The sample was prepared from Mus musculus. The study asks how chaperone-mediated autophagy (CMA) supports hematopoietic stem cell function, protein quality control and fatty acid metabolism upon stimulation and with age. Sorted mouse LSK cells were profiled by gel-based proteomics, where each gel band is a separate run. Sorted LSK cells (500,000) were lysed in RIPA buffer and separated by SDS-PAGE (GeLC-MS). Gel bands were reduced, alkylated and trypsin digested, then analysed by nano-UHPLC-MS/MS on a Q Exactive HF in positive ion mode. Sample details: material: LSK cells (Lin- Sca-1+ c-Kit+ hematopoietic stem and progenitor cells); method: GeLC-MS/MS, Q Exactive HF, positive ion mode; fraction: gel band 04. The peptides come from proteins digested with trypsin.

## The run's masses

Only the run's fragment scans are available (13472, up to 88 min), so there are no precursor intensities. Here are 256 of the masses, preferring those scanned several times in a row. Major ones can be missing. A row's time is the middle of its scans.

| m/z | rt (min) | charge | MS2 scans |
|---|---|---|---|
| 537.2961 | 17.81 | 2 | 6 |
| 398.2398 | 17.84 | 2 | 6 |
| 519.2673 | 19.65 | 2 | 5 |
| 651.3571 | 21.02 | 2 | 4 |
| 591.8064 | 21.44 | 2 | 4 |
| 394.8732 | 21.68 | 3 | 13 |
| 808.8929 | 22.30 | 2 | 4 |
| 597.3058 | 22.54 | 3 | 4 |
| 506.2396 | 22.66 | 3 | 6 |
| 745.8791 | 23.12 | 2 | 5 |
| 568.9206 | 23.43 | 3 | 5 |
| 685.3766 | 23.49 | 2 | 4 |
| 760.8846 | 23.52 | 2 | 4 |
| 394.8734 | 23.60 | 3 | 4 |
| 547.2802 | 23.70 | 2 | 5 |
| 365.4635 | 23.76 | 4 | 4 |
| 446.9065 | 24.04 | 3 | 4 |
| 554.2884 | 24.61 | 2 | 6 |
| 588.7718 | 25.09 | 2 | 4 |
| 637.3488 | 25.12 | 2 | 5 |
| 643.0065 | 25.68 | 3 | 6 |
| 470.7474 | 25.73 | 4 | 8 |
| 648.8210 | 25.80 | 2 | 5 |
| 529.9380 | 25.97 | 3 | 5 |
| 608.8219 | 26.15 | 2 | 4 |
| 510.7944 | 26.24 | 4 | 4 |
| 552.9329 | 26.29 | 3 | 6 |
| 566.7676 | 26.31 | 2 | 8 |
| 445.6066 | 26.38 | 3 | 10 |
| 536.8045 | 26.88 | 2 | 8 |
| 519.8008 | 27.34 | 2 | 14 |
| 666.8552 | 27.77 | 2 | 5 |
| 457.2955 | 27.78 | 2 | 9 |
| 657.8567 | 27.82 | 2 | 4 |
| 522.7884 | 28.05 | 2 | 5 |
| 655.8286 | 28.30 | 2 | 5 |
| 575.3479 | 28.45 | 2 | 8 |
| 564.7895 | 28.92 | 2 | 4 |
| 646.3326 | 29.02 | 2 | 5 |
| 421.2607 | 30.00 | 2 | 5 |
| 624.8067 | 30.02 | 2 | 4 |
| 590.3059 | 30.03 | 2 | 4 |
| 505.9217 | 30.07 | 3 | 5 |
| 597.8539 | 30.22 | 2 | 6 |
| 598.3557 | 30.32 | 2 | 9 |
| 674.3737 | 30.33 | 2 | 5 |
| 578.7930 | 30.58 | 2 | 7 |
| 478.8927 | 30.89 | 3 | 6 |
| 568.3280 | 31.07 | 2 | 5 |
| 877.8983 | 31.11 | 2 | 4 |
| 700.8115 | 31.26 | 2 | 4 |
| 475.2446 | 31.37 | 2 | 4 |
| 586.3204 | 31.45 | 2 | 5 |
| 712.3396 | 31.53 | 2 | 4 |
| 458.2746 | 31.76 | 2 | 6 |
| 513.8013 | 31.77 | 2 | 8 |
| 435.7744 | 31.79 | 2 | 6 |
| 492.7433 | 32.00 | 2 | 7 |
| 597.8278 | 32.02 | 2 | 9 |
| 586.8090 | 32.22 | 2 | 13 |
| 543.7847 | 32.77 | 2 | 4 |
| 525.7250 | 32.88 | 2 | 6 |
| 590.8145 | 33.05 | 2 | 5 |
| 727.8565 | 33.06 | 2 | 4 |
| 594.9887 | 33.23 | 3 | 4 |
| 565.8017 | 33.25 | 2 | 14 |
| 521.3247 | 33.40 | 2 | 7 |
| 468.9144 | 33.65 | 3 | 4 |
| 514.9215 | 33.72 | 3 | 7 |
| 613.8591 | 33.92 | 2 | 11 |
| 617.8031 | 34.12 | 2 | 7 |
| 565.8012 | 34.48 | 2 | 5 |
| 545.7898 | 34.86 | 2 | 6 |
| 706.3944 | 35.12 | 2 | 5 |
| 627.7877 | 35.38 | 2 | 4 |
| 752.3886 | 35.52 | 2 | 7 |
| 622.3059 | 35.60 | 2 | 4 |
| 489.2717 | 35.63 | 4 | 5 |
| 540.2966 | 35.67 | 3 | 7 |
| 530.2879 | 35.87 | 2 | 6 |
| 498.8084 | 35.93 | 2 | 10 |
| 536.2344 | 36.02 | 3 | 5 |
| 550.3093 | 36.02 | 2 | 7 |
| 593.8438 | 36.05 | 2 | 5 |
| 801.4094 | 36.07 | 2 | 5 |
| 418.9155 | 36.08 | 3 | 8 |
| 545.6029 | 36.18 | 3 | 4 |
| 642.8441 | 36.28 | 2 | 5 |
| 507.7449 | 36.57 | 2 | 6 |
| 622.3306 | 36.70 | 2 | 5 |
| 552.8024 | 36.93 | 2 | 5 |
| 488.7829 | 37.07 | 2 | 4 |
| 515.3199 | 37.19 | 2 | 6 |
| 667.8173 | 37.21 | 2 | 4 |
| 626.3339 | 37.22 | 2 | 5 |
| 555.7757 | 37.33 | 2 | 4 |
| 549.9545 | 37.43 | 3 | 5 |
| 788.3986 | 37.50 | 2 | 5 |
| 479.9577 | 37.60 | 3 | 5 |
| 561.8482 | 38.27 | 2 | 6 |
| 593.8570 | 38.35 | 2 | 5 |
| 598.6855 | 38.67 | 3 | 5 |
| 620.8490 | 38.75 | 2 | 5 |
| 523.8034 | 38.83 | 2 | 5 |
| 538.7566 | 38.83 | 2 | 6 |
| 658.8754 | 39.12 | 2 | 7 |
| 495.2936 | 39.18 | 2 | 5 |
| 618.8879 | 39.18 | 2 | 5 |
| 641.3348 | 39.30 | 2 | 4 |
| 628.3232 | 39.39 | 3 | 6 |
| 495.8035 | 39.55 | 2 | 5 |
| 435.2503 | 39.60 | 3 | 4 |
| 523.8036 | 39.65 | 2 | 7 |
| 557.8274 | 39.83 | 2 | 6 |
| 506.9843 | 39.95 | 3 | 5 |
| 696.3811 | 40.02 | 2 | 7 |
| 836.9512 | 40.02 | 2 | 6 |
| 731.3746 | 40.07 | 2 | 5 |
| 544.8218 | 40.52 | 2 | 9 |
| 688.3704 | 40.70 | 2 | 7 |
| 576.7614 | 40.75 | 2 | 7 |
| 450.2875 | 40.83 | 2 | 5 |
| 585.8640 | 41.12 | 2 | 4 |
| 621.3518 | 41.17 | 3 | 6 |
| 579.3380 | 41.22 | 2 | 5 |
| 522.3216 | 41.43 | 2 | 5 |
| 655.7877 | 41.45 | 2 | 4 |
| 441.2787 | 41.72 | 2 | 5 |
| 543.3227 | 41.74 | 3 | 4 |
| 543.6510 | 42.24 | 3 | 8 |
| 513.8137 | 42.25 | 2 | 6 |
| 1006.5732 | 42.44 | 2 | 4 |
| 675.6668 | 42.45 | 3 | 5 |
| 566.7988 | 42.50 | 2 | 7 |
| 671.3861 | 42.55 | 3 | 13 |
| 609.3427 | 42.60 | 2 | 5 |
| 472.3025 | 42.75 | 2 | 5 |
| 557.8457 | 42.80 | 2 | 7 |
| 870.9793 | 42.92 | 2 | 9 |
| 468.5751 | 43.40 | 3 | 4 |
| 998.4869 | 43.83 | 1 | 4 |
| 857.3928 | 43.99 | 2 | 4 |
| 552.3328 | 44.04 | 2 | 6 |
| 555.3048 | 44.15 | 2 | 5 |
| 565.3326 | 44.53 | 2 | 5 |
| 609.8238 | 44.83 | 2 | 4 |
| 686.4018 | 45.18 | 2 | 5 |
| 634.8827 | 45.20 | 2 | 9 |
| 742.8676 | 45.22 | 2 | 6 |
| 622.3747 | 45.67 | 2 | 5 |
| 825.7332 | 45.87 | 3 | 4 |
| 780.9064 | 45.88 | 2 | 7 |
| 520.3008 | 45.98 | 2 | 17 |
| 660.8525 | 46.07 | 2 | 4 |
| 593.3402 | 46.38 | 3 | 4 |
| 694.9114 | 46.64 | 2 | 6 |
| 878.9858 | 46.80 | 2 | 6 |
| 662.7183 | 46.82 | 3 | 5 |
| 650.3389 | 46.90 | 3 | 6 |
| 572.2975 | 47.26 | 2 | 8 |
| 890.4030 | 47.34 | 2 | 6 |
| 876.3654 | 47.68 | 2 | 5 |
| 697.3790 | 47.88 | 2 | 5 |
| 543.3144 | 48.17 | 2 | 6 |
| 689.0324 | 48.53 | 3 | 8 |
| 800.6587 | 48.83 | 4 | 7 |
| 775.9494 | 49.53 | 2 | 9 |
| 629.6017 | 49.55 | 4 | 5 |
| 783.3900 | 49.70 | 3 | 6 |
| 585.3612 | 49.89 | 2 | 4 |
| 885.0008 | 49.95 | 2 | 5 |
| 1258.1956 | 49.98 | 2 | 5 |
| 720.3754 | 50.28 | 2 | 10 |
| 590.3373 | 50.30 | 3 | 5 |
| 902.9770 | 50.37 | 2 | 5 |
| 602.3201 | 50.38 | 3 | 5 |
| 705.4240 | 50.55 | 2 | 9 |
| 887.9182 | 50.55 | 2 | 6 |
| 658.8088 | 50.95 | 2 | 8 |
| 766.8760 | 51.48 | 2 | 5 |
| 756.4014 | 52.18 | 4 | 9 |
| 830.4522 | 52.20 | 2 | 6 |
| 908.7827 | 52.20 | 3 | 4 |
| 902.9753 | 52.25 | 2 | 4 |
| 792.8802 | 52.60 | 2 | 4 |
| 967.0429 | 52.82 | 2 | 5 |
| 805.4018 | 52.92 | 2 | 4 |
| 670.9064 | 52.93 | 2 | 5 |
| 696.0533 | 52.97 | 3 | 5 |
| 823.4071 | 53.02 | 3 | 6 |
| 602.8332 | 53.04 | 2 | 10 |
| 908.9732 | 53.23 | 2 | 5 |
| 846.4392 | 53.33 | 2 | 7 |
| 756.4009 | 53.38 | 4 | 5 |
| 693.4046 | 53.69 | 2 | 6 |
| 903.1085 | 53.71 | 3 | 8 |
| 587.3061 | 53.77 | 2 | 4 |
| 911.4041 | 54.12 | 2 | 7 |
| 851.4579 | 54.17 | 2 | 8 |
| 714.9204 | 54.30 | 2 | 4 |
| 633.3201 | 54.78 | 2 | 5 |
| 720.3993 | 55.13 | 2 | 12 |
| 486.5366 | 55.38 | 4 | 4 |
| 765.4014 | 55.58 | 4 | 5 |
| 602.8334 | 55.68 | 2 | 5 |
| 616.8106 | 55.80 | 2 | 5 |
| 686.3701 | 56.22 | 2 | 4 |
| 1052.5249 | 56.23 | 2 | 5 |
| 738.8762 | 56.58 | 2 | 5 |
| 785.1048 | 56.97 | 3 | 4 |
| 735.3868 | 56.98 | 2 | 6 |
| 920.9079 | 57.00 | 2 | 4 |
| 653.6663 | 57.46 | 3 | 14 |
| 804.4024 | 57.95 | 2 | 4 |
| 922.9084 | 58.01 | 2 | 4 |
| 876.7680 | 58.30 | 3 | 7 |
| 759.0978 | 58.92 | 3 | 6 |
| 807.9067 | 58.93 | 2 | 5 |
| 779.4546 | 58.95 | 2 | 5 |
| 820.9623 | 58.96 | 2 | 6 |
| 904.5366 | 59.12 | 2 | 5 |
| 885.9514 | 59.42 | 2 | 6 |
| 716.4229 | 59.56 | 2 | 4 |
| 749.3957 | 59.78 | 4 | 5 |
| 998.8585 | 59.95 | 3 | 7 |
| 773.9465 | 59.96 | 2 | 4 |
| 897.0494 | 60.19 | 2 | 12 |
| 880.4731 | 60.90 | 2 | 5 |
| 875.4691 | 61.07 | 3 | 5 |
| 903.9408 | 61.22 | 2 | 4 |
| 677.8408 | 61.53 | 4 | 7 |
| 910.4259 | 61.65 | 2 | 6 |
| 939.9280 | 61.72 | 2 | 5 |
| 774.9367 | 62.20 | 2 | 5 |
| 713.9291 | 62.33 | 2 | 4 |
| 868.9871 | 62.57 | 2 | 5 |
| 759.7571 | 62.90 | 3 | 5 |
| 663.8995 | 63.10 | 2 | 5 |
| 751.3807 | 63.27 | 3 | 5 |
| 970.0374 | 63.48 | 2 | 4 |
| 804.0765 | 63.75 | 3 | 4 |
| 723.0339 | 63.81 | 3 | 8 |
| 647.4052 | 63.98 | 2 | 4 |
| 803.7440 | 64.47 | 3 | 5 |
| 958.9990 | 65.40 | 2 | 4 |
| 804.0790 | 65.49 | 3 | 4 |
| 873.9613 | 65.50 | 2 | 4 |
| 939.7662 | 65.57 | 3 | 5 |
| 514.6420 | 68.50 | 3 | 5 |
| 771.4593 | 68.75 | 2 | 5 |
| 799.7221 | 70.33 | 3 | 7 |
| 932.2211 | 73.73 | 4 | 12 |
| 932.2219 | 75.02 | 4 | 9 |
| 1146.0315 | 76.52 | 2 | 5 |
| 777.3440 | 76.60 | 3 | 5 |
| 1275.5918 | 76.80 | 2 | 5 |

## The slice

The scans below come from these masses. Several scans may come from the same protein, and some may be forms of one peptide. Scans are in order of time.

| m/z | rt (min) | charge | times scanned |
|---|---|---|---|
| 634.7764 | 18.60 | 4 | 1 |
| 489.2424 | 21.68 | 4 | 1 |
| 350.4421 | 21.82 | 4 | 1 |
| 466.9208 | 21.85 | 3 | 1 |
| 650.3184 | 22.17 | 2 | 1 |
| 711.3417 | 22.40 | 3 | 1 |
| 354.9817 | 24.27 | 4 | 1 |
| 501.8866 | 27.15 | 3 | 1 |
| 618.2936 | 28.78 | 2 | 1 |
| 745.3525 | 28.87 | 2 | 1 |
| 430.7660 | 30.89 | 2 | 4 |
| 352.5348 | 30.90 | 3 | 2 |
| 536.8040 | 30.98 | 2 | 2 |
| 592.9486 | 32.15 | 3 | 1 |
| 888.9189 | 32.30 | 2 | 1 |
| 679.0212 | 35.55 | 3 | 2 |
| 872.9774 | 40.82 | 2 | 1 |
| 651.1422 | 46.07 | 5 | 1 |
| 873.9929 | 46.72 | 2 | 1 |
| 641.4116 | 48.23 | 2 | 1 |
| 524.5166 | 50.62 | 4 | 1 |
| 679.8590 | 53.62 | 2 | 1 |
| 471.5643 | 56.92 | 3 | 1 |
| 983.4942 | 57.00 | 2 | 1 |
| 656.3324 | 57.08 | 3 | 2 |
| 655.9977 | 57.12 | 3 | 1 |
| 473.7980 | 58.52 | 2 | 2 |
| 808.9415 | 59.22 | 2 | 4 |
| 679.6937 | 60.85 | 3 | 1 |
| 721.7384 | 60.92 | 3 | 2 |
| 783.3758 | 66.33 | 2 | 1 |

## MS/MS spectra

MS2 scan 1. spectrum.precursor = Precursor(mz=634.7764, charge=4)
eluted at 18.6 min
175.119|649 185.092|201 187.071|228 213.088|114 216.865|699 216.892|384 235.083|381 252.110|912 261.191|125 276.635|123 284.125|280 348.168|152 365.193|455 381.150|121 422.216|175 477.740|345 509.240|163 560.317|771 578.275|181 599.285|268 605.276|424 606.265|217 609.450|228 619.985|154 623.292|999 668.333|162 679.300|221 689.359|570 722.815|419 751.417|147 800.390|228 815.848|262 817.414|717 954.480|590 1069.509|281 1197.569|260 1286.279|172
Peptide call: NHLGSNPGEGESC(+57.02)GADHQEGSQLR (near certain, 99%)
Source protein: Kinetochore-associated protein DSN1 homolog (Dsn1, Q9CYC5)
Marked peaks:
m/z 623.292: b6
m/z 252.110: b2
m/z 560.317: y5
m/z 817.414: y7
m/z 175.119: y1
m/z 954.480: y8
m/z 689.359: y6
m/z 365.193: b3
m/z 605.276: b6-H2O
m/z 722.815: y13^2+
m/z 235.083: b2-NH3
m/z 477.740: y8^2+
m/z 1069.509: y9
m/z 284.125: int(PGE)
m/z 599.285: y11^2+
m/z 815.848: y15^2+
m/z 1197.569: y11
m/z 187.071: int(GE)
m/z 800.390: y7-NH3
m/z 679.300: y12^2+
m/z 606.265: y17^3+
m/z 422.216: b4
m/z 509.240: b5
m/z 348.168: b3-NH3
m/z 381.150: int(DHQ)

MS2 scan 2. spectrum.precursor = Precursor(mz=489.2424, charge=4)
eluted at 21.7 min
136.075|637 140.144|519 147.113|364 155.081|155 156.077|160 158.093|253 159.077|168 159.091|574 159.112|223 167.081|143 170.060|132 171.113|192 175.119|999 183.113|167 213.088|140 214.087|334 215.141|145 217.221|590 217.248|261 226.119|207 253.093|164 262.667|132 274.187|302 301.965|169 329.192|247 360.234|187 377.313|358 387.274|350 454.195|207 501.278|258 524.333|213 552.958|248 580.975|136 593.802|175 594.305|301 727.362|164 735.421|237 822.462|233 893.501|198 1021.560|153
Peptide call: QEVDHHWQASGGPHIVR isolated at M+1 (near certain, 98%)
Source protein: MAP kinase-activated protein kinase 3 (Mapkapk3, Q3UMW7)
Marked peaks:
m/z 175.119: y1
m/z 159.091: Imm-W
m/z 387.274: y3
m/z 274.187: y2
m/z 158.093: y1-NH3
m/z 735.421: y7
m/z 822.462: y8
m/z 524.333: y4
m/z 454.195: b4-H2O
m/z 893.501: y9
m/z 1021.560: y10
m/z 262.667: y4^2+

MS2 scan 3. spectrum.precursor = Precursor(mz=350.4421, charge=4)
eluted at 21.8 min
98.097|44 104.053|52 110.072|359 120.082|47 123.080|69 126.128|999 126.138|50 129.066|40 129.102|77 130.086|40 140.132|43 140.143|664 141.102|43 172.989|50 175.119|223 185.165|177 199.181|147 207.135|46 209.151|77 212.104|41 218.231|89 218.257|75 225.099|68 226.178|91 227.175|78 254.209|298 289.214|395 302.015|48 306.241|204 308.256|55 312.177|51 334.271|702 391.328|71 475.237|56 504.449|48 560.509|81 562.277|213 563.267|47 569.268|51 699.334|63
Peptide call: IIVLSSSHSYHR (near certain, 99%)
Source protein: Proteasome assembly chaperone 2 (Psmg2, Q9EST4)
Marked peaks:
m/z 110.072: Imm-H
m/z 175.119: y1
m/z 562.277: y4
m/z 199.181: a2
m/z 227.175: b2
m/z 699.334: y5
m/z 475.237: y3
m/z 312.177: y2

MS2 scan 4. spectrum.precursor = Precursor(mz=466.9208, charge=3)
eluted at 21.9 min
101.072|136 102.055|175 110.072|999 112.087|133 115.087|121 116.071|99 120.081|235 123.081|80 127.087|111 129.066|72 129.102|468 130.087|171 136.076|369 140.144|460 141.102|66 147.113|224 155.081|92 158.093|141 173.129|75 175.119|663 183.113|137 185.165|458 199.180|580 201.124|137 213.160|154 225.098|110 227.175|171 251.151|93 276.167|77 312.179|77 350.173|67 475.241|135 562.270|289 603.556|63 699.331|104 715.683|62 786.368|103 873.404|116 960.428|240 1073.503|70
Same neutral mass as scan 3, at another charge and at about the same time. The peaks in common include scan 3's b2, y1, y2, y3, y4 and y5.
Peptide call: IIVLSSSHSYHR (near certain, 99%)
Source protein: Proteasome assembly chaperone 2 (Psmg2, Q9EST4)
Marked peaks:
m/z 110.072: Imm-H
m/z 175.119: y1
m/z 199.180: a2
m/z 185.165: int(IV-CO)
m/z 136.076: Imm-Y
m/z 562.270: y4
m/z 960.428: y8
m/z 227.175: b2
m/z 213.160: int(IV)
m/z 158.093: y1-NH3
m/z 183.113: int(LS-H2O)
m/z 201.124: int(LS)
m/z 475.241: y3
m/z 112.087: Imm-R-NH3
m/z 873.404: y7
m/z 225.098: int(SH)
m/z 699.331: y5
m/z 786.368: y6
m/z 312.179: y2
m/z 173.129: int(LS-CO)
m/z 1073.503: y9
m/z 350.173: y5^2+

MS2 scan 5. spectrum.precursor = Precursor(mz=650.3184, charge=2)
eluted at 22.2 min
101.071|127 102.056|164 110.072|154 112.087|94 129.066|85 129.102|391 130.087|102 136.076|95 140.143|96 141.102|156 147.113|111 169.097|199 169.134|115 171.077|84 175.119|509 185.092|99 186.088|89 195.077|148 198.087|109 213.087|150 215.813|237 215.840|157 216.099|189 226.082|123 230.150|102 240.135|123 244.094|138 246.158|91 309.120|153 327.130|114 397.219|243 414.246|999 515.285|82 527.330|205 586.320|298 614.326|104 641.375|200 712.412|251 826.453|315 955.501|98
Peptide call: (+42.01)-STNENANLPAAR (near certain, 99%)
Source protein: Importin subunit alpha-1 (Kpna2, P52293)
Marked peaks:
m/z 414.246: y4
m/z 175.119: y1
m/z 826.453: y8
m/z 712.412: y7
m/z 397.219: y4-NH3
m/z 527.330: y5
m/z 641.375: y6
m/z 169.097: int(PA)
m/z 216.099: int(TN)
m/z 102.056: a1
m/z 141.102: int(PA-CO)
m/z 213.087: b2-H2O
m/z 244.094: int(NE)
m/z 226.082: int(NE-H2O)
m/z 240.135: int(PAA)
m/z 327.130: b3-H2O
m/z 198.087: int(TN-H2O)
m/z 955.501: y9
m/z 112.087: Imm-R-NH3
m/z 246.158: y2
m/z 186.088: int(NA)

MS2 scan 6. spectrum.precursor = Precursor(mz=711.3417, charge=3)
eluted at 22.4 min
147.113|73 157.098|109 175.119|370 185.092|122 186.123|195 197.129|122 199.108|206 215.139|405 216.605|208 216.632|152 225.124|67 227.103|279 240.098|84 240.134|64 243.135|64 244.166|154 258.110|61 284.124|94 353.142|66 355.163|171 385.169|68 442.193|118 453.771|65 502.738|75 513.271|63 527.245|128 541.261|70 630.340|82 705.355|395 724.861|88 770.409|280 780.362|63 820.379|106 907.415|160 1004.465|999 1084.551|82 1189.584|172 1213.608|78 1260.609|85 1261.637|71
Peptide call: ELSPEQSTAGKPSDGSSALDR (very likely, 90%)
Source protein: Guanine nucleotide-binding protein-like 3 (Gnl3, Q8CI11)
Marked peaks:
m/z 1004.465: y10
m/z 215.139: a2
m/z 705.355: y7
m/z 175.119: y1
m/z 227.103: int(PE)
m/z 199.108: int(PE-CO)
m/z 186.123: int(GK)
m/z 1189.584: y12
m/z 355.163: int(PEQ)
m/z 907.415: y9
m/z 185.092: int(SP)
m/z 442.193: int(SPEQ)
m/z 157.098: int(SP-CO)
m/z 820.379: y8
m/z 724.861: y15^2+
m/z 1260.609: y13
m/z 240.098: int(EQ-H2O)
m/z 502.738: y10^2+
m/z 225.124: b2-H2O
m/z 243.135: b2
m/z 780.362: y16-NH3^2+
m/z 258.110: int(EQ)

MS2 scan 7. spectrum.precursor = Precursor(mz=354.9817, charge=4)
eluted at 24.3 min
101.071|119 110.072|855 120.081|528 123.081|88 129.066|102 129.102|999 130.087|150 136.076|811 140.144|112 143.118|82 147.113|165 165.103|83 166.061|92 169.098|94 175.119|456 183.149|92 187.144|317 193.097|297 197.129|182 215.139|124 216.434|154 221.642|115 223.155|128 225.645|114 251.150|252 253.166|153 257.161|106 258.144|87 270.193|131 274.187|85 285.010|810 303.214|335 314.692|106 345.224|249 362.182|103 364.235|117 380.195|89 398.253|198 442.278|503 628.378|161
Peptide call: KLIHLEIKPAVR (very likely, 90%)
Source protein: Dual specificity mitogen-activated protein kinase kinase 2 (Map2k2, Q63932)
Marked peaks:
m/z 110.072: Imm-H
m/z 442.278: y4
m/z 175.119: y1
m/z 303.214: b5^2+
m/z 345.224: y3
m/z 364.235: int(LIH)
m/z 221.642: y4^2+
m/z 257.161: y2-NH3
m/z 362.182: int(HLE-H2O)
m/z 380.195: int(HLE)
m/z 274.187: y2

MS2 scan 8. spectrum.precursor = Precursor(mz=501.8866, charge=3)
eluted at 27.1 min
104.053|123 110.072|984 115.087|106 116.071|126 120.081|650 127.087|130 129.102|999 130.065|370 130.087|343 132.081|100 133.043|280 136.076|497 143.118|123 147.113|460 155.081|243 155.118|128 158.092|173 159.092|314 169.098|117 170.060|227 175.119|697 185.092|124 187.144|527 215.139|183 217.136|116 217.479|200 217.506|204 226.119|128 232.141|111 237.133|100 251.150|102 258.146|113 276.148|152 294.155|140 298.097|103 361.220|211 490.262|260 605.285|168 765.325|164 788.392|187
Peptide call: GVHC(+57.02)WVC(+57.02)DESVR (near certain, 99%)
Source protein: DNA primase small subunit (Prim1, P20664)
Marked peaks:
m/z 129.102: a2
m/z 110.072: Imm-H
m/z 175.119: y1
m/z 159.092: Imm-W
m/z 133.043: Imm-C(cam)
m/z 490.262: y4
m/z 361.220: y3
m/z 158.092: y1-NH3
m/z 605.285: y5
m/z 765.325: y6
m/z 276.148: b3-H2O
m/z 294.155: b3
m/z 298.097: int(HC(+57.02))
m/z 237.133: int(VH)

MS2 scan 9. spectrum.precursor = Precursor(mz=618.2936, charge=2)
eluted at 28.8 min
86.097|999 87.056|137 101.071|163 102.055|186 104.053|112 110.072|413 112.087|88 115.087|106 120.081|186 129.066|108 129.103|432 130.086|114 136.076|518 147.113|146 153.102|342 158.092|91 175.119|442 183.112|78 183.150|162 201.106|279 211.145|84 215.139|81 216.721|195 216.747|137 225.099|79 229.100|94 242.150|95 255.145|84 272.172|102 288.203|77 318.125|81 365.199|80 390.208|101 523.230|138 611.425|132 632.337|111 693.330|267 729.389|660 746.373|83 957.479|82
Peptide call: YDPMPLESQR (near certain, 98%)
Source protein: 1-phosphatidylinositol 4,5-bisphosphate phosphodiesterase gamma-2 (Plcg2, Q8CIH5)
Marked peaks:
m/z 86.097: Imm-L/I
m/z 729.389: y6
m/z 136.076: Imm-Y
m/z 175.119: y1
m/z 201.106: int(PM-CO)
m/z 102.055: Imm-E
m/z 101.071: Imm-Q
m/z 183.150: int(PL-CO)
m/z 104.053: Imm-M
m/z 632.337: y5
m/z 390.208: y3
m/z 229.100: int(PM)
m/z 158.092: y1-NH3
m/z 112.087: Imm-R-NH3
m/z 211.145: int(PL)
m/z 957.479: y8
m/z 365.199: y6^2+

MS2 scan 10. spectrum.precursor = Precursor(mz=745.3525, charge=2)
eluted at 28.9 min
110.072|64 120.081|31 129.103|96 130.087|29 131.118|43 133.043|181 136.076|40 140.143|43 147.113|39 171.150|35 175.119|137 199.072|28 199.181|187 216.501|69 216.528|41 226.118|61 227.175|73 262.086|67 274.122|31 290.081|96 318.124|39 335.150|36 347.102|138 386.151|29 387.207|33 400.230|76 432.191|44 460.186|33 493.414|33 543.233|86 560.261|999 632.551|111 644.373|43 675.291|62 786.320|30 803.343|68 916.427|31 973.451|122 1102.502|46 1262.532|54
Peptide call: not identified
Several fragments fit a peptide of similar m/z: LLC(+57.02)EGLQDPQC(+57.02)R (2+, m/z 744.85): y1 175.119, b2 227.175, y2 335.150, b3 387.207, y4 560.261, y5 675.291, y6 803.343, y7 916.427, y8 973.451, y9 1102.502, y10 1262.532

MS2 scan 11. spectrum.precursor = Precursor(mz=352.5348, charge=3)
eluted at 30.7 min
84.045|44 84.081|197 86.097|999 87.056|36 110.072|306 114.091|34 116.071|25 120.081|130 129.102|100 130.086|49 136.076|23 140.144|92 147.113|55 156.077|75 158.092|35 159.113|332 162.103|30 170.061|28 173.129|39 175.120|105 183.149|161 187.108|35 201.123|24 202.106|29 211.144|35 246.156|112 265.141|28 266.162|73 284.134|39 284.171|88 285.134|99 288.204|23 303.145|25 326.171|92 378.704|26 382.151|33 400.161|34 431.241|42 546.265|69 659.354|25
Peptide call: ISVPIDFHK (near certain, 99%)
Source protein: DNA primase small subunit (Prim1, P20664)
Marked peaks:
m/z 86.097: Imm-L/I
m/z 159.113: int(SV-CO)
m/z 110.072: Imm-H
m/z 84.081: Imm-K-NH3
m/z 183.149: int(PI-CO)
m/z 120.081: Imm-F
m/z 129.102: y1-H2O
m/z 285.134: int(FH)
m/z 326.171: int(PID)
m/z 284.171: y2
m/z 266.162: y2-H2O
m/z 546.265: y4
m/z 147.113: y1
m/z 130.086: y1-NH3
m/z 431.241: y3
m/z 173.129: a2
m/z 211.144: int(PI)
m/z 187.108: int(SV)
m/z 400.161: int(DFH)
m/z 378.704: y6^2+
m/z 659.354: y5
m/z 201.123: b2

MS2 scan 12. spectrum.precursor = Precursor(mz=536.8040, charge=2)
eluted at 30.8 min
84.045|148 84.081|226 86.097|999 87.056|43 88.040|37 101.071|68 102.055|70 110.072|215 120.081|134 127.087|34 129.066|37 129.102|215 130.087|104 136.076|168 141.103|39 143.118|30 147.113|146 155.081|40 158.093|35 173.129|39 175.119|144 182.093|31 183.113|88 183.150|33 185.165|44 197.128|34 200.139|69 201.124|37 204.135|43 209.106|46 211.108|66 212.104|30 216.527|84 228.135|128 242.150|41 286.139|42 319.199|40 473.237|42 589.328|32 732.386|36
Peptide call: LNIGDLQATK (very likely, 90%)
Source protein: 26S proteasome non-ATPase regulatory subunit 13 (Psmd13, Q9WVJ2)
Marked peaks:
m/z 86.097: Imm-L/I
m/z 84.081: Imm-K-NH3
m/z 129.102: y1-H2O
m/z 84.045: Imm-Q-NH3
m/z 147.113: y1
m/z 228.135: b2
m/z 130.087: y1-NH3
m/z 200.139: a2
m/z 101.071: Imm-Q
m/z 211.108: b2-NH3
m/z 87.056: Imm-N
m/z 286.139: int(IGD)
m/z 242.150: int(LQ)
m/z 319.199: y3
m/z 88.040: Imm-D
m/z 732.386: y7

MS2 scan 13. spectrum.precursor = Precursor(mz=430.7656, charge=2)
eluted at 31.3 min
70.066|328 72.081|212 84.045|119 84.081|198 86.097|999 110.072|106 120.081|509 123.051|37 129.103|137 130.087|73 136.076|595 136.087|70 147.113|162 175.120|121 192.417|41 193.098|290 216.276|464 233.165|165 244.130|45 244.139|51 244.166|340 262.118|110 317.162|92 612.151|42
Peptide call: KIDFLPK (likely, 80%)
Source protein: Prefoldin subunit 5 (Pfdn5, Q9DAJ0), if the peptide is right
Marked peaks:
m/z 86.097: Imm-L/I
m/z 120.081: Imm-F
m/z 244.166: y2
m/z 70.066: Imm-P
m/z 84.081: Imm-K-NH3
m/z 147.113: y1
m/z 129.103: y1-H2O
m/z 130.087: y1-NH3
m/z 244.130: b4-NH3^2+

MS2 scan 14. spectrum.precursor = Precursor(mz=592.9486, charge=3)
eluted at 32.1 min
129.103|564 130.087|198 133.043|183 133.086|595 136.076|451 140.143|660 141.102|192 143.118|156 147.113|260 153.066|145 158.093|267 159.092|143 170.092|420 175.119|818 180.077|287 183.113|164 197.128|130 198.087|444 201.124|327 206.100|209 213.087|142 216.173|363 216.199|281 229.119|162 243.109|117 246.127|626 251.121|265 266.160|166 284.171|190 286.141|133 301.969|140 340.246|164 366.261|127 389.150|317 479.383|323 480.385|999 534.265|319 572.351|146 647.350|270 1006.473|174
Peptide call: MFNQLHNNMLSGAGSR (very likely, 90%)
Source protein: Stimulator of interferon genes protein (Sting1, Q3TBT3)
Marked peaks:
m/z 175.119: y1
m/z 534.265: y6
m/z 647.350: y7
m/z 158.093: y1-NH3
m/z 251.121: a2
m/z 1006.473: y10

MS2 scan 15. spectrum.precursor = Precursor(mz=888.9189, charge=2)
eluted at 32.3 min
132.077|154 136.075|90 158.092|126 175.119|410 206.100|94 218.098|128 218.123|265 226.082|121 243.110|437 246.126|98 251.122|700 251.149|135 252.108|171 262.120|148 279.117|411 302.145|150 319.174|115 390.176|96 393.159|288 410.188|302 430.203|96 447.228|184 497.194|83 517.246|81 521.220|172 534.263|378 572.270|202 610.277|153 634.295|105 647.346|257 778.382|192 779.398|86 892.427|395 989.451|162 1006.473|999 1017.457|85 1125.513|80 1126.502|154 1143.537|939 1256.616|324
Same neutral mass as scan 14, at another charge and at about the same time. The peaks in common include scan 14's y1, y6, y7 and y10.
Peptide call: MFNQLHNNMLSGAGSR (near certain, 99%)
Source protein: Stimulator of interferon genes protein (Sting1, Q3TBT3)
Marked peaks:
m/z 1006.473: y10
m/z 1143.537: y11
m/z 251.122: a2
m/z 243.110: int(NQ)
m/z 279.117: b2
m/z 175.119: y1
m/z 892.427: y9
m/z 534.263: y6
m/z 1256.616: y12
m/z 393.159: b3
m/z 647.346: y7
m/z 572.270: y11^2+
m/z 778.382: y8
m/z 447.228: y5
m/z 521.220: b4
m/z 252.108: int(HN)
m/z 989.451: y10-NH3
m/z 1126.502: y11-NH3
m/z 302.145: y3-NH3
m/z 262.120: int(FN)
m/z 251.149: int(LH)
m/z 158.092: y1-NH3
m/z 319.174: y3
m/z 634.295: b5
m/z 390.176: int(FNQ)
m/z 430.203: y5-NH3
m/z 497.194: int(HNNM)
m/z 1125.513: y11-H2O

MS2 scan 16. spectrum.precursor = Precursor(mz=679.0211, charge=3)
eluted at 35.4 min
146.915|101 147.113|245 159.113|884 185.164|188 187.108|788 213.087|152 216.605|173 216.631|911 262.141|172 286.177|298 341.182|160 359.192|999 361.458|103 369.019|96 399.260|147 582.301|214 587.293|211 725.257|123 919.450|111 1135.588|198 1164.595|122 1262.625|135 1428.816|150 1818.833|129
Peptide call: SVVLMSHLGRPDGVPMPDK (very likely, 90%)
Source protein: Phosphoglycerate kinase 1 (Pgk1, P09411)
Marked peaks:
m/z 359.192: y3
m/z 159.113: a2
m/z 187.108: b2
m/z 286.177: b3
m/z 147.113: y1
m/z 587.293: y5
m/z 262.141: y2
m/z 341.182: y3-H2O
m/z 213.087: int(PD)
m/z 399.260: b4

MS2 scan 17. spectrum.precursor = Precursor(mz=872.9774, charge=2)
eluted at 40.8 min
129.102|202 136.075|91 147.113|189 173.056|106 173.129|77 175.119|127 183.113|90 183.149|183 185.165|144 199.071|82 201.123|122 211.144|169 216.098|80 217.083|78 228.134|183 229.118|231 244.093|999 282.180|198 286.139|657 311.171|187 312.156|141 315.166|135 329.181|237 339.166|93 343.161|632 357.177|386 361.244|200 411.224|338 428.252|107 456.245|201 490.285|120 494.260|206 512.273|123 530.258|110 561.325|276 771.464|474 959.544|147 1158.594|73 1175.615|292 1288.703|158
Peptide call: no reliable match
Several fragments fit a peptide of similar m/z: IDGAVISESTPIAETIK (2+, m/z 872.47): y1 147.113, b2 229.118, b3 286.139, b4 357.177, y3 361.244, b5 456.245, y4 490.285, y5 561.325, y7 771.464, y9 959.544, y11 1175.615, y12 1288.703

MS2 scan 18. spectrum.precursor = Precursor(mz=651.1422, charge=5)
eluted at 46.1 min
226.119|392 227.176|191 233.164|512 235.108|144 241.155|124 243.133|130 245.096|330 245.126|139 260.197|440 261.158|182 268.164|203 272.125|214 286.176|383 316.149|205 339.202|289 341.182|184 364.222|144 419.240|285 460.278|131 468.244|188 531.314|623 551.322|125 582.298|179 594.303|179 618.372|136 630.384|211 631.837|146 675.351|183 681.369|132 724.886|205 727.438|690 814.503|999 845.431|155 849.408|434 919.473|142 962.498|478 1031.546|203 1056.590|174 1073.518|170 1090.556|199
Peptide call: SVVLMSHLGRPDGVPM(+15.99)PDKYSLEPVAAELK (very likely, 90%)
Source protein: Phosphoglycerate kinase 1 (Pgk1, P09411)
Marked peaks:
m/z 727.438: y7
m/z 531.314: y5
m/z 260.197: y2
m/z 286.176: b3
m/z 339.202: int(PVAA)
m/z 272.125: int(DGV)
m/z 630.384: y6
m/z 724.886: b14^2+
m/z 268.164: b3-H2O
m/z 468.244: int(PVAAE)
m/z 341.182: int(PDK)
m/z 675.351: b13^2+
m/z 1056.590: y10
m/z 845.431: y15-NH3^2+
m/z 364.222: y7^2+
m/z 460.278: y4

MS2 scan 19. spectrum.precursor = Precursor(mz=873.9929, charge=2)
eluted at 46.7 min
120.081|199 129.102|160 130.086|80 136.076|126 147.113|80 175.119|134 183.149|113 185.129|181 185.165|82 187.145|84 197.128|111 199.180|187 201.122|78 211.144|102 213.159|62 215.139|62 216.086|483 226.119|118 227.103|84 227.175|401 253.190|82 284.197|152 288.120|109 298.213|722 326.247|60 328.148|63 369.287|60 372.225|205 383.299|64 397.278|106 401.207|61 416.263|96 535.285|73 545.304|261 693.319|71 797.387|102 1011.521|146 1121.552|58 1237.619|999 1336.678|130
Peptide call: ILALVPETIHDELQR (near certain, 99%)
Source protein: DNA primase small subunit (Prim1, P20664)
Marked peaks:
m/z 1237.619: y10
m/z 298.213: b3
m/z 227.175: b2
m/z 545.304: y4
m/z 199.180: a2
m/z 185.129: int(LA)
m/z 284.197: int(ALV)
m/z 1011.521: y8
m/z 175.119: y1
m/z 1336.678: y11
m/z 197.128: int(VP)
m/z 397.278: int(LALV)
m/z 797.387: y6
m/z 416.263: y3
m/z 227.103: int(PE)
m/z 187.145: int(TI-CO)
m/z 185.165: int(LV-CO)
m/z 693.319: int(PETIHD)
m/z 328.148: int(PET)
m/z 215.139: int(TI)
m/z 213.159: int(LV)

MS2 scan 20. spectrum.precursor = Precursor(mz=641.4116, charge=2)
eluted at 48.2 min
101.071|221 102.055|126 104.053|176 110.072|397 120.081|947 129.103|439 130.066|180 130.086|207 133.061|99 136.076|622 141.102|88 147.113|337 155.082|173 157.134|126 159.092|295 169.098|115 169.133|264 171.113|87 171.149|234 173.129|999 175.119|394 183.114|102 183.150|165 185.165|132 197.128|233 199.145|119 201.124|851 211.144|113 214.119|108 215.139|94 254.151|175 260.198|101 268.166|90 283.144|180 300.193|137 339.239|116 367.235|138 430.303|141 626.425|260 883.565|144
Peptide call: TVVVSGLPVGLLK (near certain, 99%)
Source protein: RNA-binding protein 43 (Rbm43, Q99J64)
Marked peaks:
m/z 173.129: a2
m/z 201.124: b2
m/z 129.103: y1-H2O
m/z 147.113: y1
m/z 626.425: y6
m/z 130.086: y1-NH3
m/z 254.151: int(PVG)
m/z 883.565: y9
m/z 430.303: y4
m/z 367.235: int(GLPV)
m/z 300.193: b3
m/z 183.114: b2-H2O
m/z 260.198: y2
m/z 268.166: int(GLP)

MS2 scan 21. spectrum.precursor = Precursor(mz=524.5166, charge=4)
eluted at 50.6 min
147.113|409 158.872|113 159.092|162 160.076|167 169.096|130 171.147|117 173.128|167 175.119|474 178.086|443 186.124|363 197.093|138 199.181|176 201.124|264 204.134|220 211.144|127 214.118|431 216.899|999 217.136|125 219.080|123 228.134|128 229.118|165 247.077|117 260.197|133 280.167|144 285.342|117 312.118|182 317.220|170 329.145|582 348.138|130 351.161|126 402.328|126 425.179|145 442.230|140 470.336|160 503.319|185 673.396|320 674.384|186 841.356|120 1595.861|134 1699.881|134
Peptide call: NVDLLSDMVQEHDEPILK (very likely, 90%)
Source protein: Nucleosome assembly protein 1-like 1 (Nap1l1, P28656)
Marked peaks:
m/z 329.145: b3
m/z 214.118: b2
m/z 147.113: y1
m/z 186.124: a2
m/z 312.118: b3-NH3
m/z 470.336: y4
m/z 442.230: b4
m/z 197.093: b2-NH3
m/z 260.197: y2

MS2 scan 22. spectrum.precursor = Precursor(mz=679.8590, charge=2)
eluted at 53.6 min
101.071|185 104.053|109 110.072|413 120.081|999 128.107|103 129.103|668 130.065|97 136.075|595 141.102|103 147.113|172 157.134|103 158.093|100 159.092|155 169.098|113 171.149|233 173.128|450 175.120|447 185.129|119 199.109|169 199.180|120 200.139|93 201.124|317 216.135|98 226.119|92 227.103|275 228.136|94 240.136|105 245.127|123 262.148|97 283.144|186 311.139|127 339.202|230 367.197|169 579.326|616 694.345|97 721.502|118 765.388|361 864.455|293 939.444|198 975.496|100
Peptide call: (-17.03)-QAALQVADGFISR (near certain, 99%)
Source protein: Macrophage-capping protein (Capg, P24452)
Marked peaks:
m/z 120.081: Imm-F
m/z 579.326: y5
m/z 175.120: y1
m/z 765.388: y7
m/z 864.455: y8
m/z 339.202: a4
m/z 101.071: Imm-Q
m/z 367.197: b4
m/z 245.127: y2-NH3
m/z 158.093: y1-NH3
m/z 975.496: y9-NH3
m/z 694.345: y6
m/z 262.148: y2
m/z 226.119: a3

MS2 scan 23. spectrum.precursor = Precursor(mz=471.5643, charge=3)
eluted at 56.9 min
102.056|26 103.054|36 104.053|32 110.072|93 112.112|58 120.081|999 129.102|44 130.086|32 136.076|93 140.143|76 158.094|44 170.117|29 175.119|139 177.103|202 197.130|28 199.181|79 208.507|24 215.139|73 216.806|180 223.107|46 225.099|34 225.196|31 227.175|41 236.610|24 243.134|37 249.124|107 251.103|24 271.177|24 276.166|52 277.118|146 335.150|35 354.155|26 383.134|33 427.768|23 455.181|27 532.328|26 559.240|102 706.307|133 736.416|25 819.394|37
Peptide call: GFFELLFSHC(+57.02)R (near certain, 99%)
Source protein: UDP-glucuronosyltransferase 1A7 (Ugt1a7, Q6ZQM8)
Marked peaks:
m/z 120.081: Imm-F
m/z 177.103: a2
m/z 277.118: int(FE)
m/z 175.119: y1
m/z 706.307: y5
m/z 249.124: int(FE-CO)
m/z 559.240: y4
m/z 110.072: Imm-H
m/z 199.181: int(LL-CO)
m/z 215.139: int(EL-CO)
m/z 158.094: y1-NH3
m/z 227.175: int(LL)
m/z 819.394: y6
m/z 243.134: int(EL)
m/z 335.150: y2
m/z 225.099: int(SH)
m/z 455.181: y3-NH3
m/z 102.056: Imm-E
m/z 236.610: y3^2+

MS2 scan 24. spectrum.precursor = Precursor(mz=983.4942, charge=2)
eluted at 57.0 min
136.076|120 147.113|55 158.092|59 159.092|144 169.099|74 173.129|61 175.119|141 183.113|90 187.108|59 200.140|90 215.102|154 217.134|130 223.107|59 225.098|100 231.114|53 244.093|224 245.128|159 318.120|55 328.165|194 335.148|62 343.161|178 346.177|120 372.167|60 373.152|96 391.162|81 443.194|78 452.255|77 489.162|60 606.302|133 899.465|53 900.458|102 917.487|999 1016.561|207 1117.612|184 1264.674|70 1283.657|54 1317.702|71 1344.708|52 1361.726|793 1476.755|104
Peptide call: VDQFDPFTVPTISAIC(+57.02)R (near certain, 99%)
Source protein: DNA primase small subunit (Prim1, P20664)
Marked peaks:
m/z 917.487: y8
m/z 1361.726: y12
m/z 244.093: int(DQ)
m/z 1016.561: y9
m/z 328.165: int(PFT-H2O)
m/z 1117.612: y10
m/z 343.161: b3
m/z 245.128: int(PF)
m/z 215.102: b2
m/z 175.119: y1
m/z 606.302: y5
m/z 217.134: int(PF-CO)
m/z 346.177: int(PFT)
m/z 1476.755: y13
m/z 900.458: y8-NH3
m/z 391.162: int(DQF)
m/z 1264.674: y11
m/z 335.148: y2
m/z 187.108: a2
m/z 158.092: y1-NH3
m/z 318.120: y2-NH3
m/z 1344.708: y12-NH3

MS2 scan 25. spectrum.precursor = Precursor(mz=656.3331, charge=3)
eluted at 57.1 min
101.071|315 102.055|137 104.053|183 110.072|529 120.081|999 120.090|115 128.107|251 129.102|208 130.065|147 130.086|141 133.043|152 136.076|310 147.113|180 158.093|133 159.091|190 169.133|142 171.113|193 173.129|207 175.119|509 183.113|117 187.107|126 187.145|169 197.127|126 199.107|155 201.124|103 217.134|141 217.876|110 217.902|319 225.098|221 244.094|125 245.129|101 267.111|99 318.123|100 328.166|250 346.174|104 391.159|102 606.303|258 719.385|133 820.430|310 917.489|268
Peptide call: VDQFDPFTVPTISAIC(+57.02)R isolated at M+1 (very likely, 90%)
Source protein: DNA primase small subunit (Prim1, P20664)
Marked peaks:
m/z 120.081: Imm-F
m/z 175.119: y1
m/z 101.071: Imm-Q
m/z 820.430: y7
m/z 917.489: y8
m/z 606.303: y5
m/z 328.166: int(PFT-H2O)
m/z 133.043: Imm-C(cam)
m/z 158.093: y1-NH3
m/z 719.385: y6
m/z 187.107: a2
m/z 346.174: int(PFT)
m/z 391.159: int(DQF)
m/z 318.123: y2-NH3

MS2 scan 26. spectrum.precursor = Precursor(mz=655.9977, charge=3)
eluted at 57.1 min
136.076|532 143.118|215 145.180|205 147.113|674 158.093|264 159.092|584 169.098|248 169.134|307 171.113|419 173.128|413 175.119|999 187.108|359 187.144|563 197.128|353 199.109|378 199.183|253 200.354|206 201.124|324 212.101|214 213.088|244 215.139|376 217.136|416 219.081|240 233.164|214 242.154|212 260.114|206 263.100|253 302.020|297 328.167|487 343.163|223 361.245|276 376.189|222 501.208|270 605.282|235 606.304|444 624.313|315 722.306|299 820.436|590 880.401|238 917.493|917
The same neutral mass as scan 24, in a different charge state and at about the same time. Recurring here: scan 24's b3, y1, y5 and y8.
Peptide call: VDQFDPFTVPTISAIC(+57.02)R (very likely, 90%)
Source protein: DNA primase small subunit (Prim1, P20664)
Marked peaks:
m/z 175.119: y1
m/z 917.493: y8
m/z 820.436: y7
m/z 606.304: y5
m/z 187.108: a2
m/z 158.093: y1-NH3
m/z 343.163: b3

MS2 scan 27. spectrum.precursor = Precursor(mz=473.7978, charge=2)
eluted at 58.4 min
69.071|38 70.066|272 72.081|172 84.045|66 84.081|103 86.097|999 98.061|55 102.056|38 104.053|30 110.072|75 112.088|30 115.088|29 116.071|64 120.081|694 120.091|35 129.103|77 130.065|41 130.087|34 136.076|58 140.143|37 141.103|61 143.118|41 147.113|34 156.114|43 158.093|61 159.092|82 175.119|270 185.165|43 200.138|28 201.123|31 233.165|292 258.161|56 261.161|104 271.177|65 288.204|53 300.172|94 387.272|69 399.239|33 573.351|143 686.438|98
Peptide call: LFIWVLR (near certain, 99%)
Source protein: GDP-L-fucose synthase (Gfus, P23591)
Marked peaks:
m/z 86.097: Imm-L/I
m/z 120.081: Imm-F
m/z 233.165: a2
m/z 175.119: y1
m/z 72.081: Imm-V
m/z 573.351: y4
m/z 261.161: b2
m/z 686.438: y5
m/z 300.172: int(IW)
m/z 159.092: Imm-W
m/z 387.272: y3
m/z 271.177: y2-NH3
m/z 158.093: y1-NH3
m/z 288.204: y2
m/z 399.239: int(IWV)
m/z 112.088: Imm-R-NH3

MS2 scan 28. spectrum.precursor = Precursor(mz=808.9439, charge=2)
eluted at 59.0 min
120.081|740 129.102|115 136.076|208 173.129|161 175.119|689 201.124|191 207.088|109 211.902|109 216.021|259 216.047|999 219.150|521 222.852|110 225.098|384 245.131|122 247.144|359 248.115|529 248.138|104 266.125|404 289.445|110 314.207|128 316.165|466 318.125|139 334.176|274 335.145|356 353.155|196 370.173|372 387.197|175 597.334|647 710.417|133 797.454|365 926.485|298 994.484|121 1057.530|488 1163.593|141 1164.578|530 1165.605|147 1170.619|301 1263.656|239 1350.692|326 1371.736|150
Peptide call: FVSILMESIPLPDR (near certain, 99%)
Source protein: Purine nucleoside phosphorylase (Pnp, P23492)
Marked peaks:
m/z 120.081: Imm-F
m/z 175.119: y1
m/z 597.334: y5
m/z 219.150: a2
m/z 1057.530: y9
m/z 316.165: b3-H2O
m/z 370.173: y3-NH3
m/z 797.454: y7
m/z 247.144: b2
m/z 1170.619: y10
m/z 926.485: y8
m/z 334.176: b3
m/z 201.124: int(SI)
m/z 387.197: y3
m/z 173.129: int(SI-CO)
m/z 710.417: y6
m/z 314.207: int(SIL)
m/z 245.131: int(LM)

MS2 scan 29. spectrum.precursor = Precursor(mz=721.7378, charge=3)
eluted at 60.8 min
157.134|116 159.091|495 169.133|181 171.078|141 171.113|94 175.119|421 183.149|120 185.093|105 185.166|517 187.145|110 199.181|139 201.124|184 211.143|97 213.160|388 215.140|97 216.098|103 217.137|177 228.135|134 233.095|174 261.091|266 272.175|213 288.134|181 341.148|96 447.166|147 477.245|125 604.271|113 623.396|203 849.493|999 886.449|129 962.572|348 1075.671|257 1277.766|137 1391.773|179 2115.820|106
Peptide call: VLMEWINTTLLPEHIVVR (very likely, 90%)
Source protein: Gamma-parvin (Parvg, Q9ERD8)
Marked peaks:
m/z 849.493: y7
m/z 185.166: a2
m/z 159.091: Imm-W
m/z 175.119: y1
m/z 213.160: b2
m/z 962.572: y8
m/z 261.091: int(ME)
m/z 1075.671: y9
m/z 623.396: y5
m/z 1391.773: y12
m/z 233.095: int(ME-CO)
m/z 447.166: int(MEW)
m/z 1277.766: y11
m/z 228.135: int(IN)
m/z 886.449: b7
m/z 477.245: int(LPEH)
m/z 183.149: int(LP-CO)
m/z 187.145: int(TL-CO)
m/z 216.098: int(NT)
m/z 215.140: int(TL)
m/z 211.143: int(LP)

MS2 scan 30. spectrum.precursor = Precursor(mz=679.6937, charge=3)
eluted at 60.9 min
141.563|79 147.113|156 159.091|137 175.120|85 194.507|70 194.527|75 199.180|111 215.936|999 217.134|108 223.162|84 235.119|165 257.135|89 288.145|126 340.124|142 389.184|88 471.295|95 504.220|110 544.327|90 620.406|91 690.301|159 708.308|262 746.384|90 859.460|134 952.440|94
Peptide call: HPASEWPFLIISDHFLK (very likely, 90%)
Source protein: Ataxin-10 (Atxn10, P28658)
Marked peaks:
m/z 708.308: b6
m/z 235.119: b2
m/z 690.301: b6-H2O
m/z 147.113: y1
m/z 340.124: int(SDH)
m/z 159.091: Imm-W
m/z 859.460: y7
m/z 288.145: b3-H2O
m/z 504.220: b5-H2O
m/z 471.295: int(PFLI)
m/z 952.440: b8
m/z 544.327: y4
m/z 746.384: y6

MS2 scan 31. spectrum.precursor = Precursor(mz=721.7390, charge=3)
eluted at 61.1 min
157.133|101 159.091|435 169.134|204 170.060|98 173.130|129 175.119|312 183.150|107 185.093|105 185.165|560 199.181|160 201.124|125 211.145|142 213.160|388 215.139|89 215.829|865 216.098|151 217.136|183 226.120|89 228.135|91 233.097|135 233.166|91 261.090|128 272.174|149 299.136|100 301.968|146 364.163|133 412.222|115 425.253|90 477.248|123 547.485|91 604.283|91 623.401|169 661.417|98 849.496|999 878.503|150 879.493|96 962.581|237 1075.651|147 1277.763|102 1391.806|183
The same precursor as scan 29 and at about the same time. Shared peaks include scan 29's b2, y1, y5, y7, y8 and y11.
Peptide call: VLMEWINTTLLPEHIVVR (very likely, 90%)
Source protein: Gamma-parvin (Parvg, Q9ERD8)
Marked peaks:
m/z 849.496: y7
m/z 185.165: a2
m/z 159.091: Imm-W
m/z 213.160: b2
m/z 175.119: y1
m/z 962.581: y8
m/z 1391.806: y12
m/z 623.401: y5
m/z 216.098: int(NT)
m/z 211.145: int(LP)
m/z 233.097: int(ME-CO)
m/z 364.163: int(PEH)
m/z 261.090: int(ME)
m/z 477.248: int(LPEH)
m/z 183.150: int(LP-CO)
m/z 1277.763: y11
m/z 228.135: int(IN)
m/z 425.253: y7^2+
m/z 215.139: int(TL)

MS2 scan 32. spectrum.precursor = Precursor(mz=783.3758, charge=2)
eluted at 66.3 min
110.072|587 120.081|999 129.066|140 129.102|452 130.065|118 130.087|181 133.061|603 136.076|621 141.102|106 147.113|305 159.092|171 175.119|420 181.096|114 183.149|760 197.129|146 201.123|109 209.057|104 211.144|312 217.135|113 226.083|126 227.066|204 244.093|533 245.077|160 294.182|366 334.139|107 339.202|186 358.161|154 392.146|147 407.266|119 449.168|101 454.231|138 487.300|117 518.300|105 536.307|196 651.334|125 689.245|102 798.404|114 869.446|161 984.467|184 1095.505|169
Peptide call: DQPLQDAFDELFK (near certain, 99%)
Source protein: Gamma-parvin (Parvg, Q9ERD8)
Marked peaks:
m/z 120.081: Imm-F
m/z 183.149: int(PL-CO)
m/z 244.093: b2
m/z 129.102: y1-H2O
m/z 294.182: y2
m/z 211.144: int(PL)
m/z 147.113: y1
m/z 227.066: b2-NH3
m/z 536.307: y4
m/z 339.202: int(QPL)
m/z 984.467: y8
m/z 130.087: y1-NH3
m/z 1095.505: y9-NH3
m/z 869.446: y7
m/z 245.077: int(DE)
m/z 358.161: int(DEL)
m/z 392.146: int(FDE)
m/z 454.231: b4
m/z 226.083: b2-H2O
m/z 651.334: y5
m/z 407.266: y3
m/z 798.404: y6
m/z 334.139: int(DAF)
m/z 518.300: y4-H2O
m/z 449.168: int(DAFD)

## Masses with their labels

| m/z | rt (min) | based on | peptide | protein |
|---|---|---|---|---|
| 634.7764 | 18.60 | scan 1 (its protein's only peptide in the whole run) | NHLGSNPGEGESC(+57.02)GADHQEGSQLR | Dsn1 (rests on one peptide) |
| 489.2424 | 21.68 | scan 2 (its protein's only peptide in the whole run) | QEVDHHWQASGGPHIVR isolated at M+1 | Mapkapk3 (rests on one peptide) |
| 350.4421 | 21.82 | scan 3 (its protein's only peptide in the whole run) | IIVLSSSHSYHR | Psmg2 (rests on one peptide) |
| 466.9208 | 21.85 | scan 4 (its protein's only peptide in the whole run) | IIVLSSSHSYHR | Psmg2 (rests on one peptide) |
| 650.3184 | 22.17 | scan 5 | (+42.01)-STNENANLPAAR | Kpna2 |
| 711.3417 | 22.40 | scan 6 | ELSPEQSTAGKPSDGSSALDR | Gnl3 |
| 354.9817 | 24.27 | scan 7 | KLIHLEIKPAVR | Map2k2 |
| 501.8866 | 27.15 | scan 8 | GVHC(+57.02)WVC(+57.02)DESVR | Prim1 |
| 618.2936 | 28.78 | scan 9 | YDPMPLESQR | Plcg2 |
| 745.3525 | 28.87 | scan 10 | unknown | - |
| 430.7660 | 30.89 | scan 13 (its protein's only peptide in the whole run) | KIDFLPK (uncertain) | Pfdn5, if the peptide is right (rests on one peptide) |
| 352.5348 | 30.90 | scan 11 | ISVPIDFHK | Prim1 |
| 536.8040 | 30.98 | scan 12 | LNIGDLQATK | Psmd13 |
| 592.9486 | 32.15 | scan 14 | MFNQLHNNMLSGAGSR | Sting1 |
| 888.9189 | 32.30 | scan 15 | MFNQLHNNMLSGAGSR | Sting1 |
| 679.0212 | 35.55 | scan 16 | SVVLMSHLGRPDGVPMPDK | Pgk1 |
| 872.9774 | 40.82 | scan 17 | unknown | - |
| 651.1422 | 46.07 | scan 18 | SVVLMSHLGRPDGVPM(+15.99)PDKYSLEPVAAELK | Pgk1 |
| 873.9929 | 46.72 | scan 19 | ILALVPETIHDELQR | Prim1 |
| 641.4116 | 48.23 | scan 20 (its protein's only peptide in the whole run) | TVVVSGLPVGLLK | Rbm43 (rests on one peptide) |
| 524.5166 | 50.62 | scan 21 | NVDLLSDMVQEHDEPILK | Nap1l1 |
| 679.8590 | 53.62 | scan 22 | (-17.03)-QAALQVADGFISR | Capg |
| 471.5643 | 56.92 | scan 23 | GFFELLFSHC(+57.02)R | Ugt1a7 |
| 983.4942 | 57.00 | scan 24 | VDQFDPFTVPTISAIC(+57.02)R | Prim1 |
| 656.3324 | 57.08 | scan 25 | VDQFDPFTVPTISAIC(+57.02)R isolated at M+1 | Prim1 |
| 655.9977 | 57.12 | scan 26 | VDQFDPFTVPTISAIC(+57.02)R | Prim1 |
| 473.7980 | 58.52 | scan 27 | LFIWVLR | Gfus |
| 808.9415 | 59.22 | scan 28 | FVSILMESIPLPDR | Pnp |
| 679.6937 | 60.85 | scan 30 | HPASEWPFLIISDHFLK | Atxn10 |
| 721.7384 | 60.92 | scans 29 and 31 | VLMEWINTTLLPEHIVVR | Parvg |
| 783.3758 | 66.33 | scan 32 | DQPLQDAFDELFK | Parvg |

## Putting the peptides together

- Scans 8, 11, 19, 24, 25 and 26: 4 peptides of DNA primase small subunit (Prim1, P20664). These scans cover residues 164-175, 243-257 and 329-354 of its 417 residues.
- Scans 16 and 18: 2 peptides of Phosphoglycerate kinase 1 (Pgk1, P09411). These scans cover residues 57-86 of its 417 residues.
- Scans 29, 31 and 32: 2 peptides of Gamma-parvin (Parvg, Q9ERD8). These scans cover residues 49-66 and 191-203 of its 331 residues.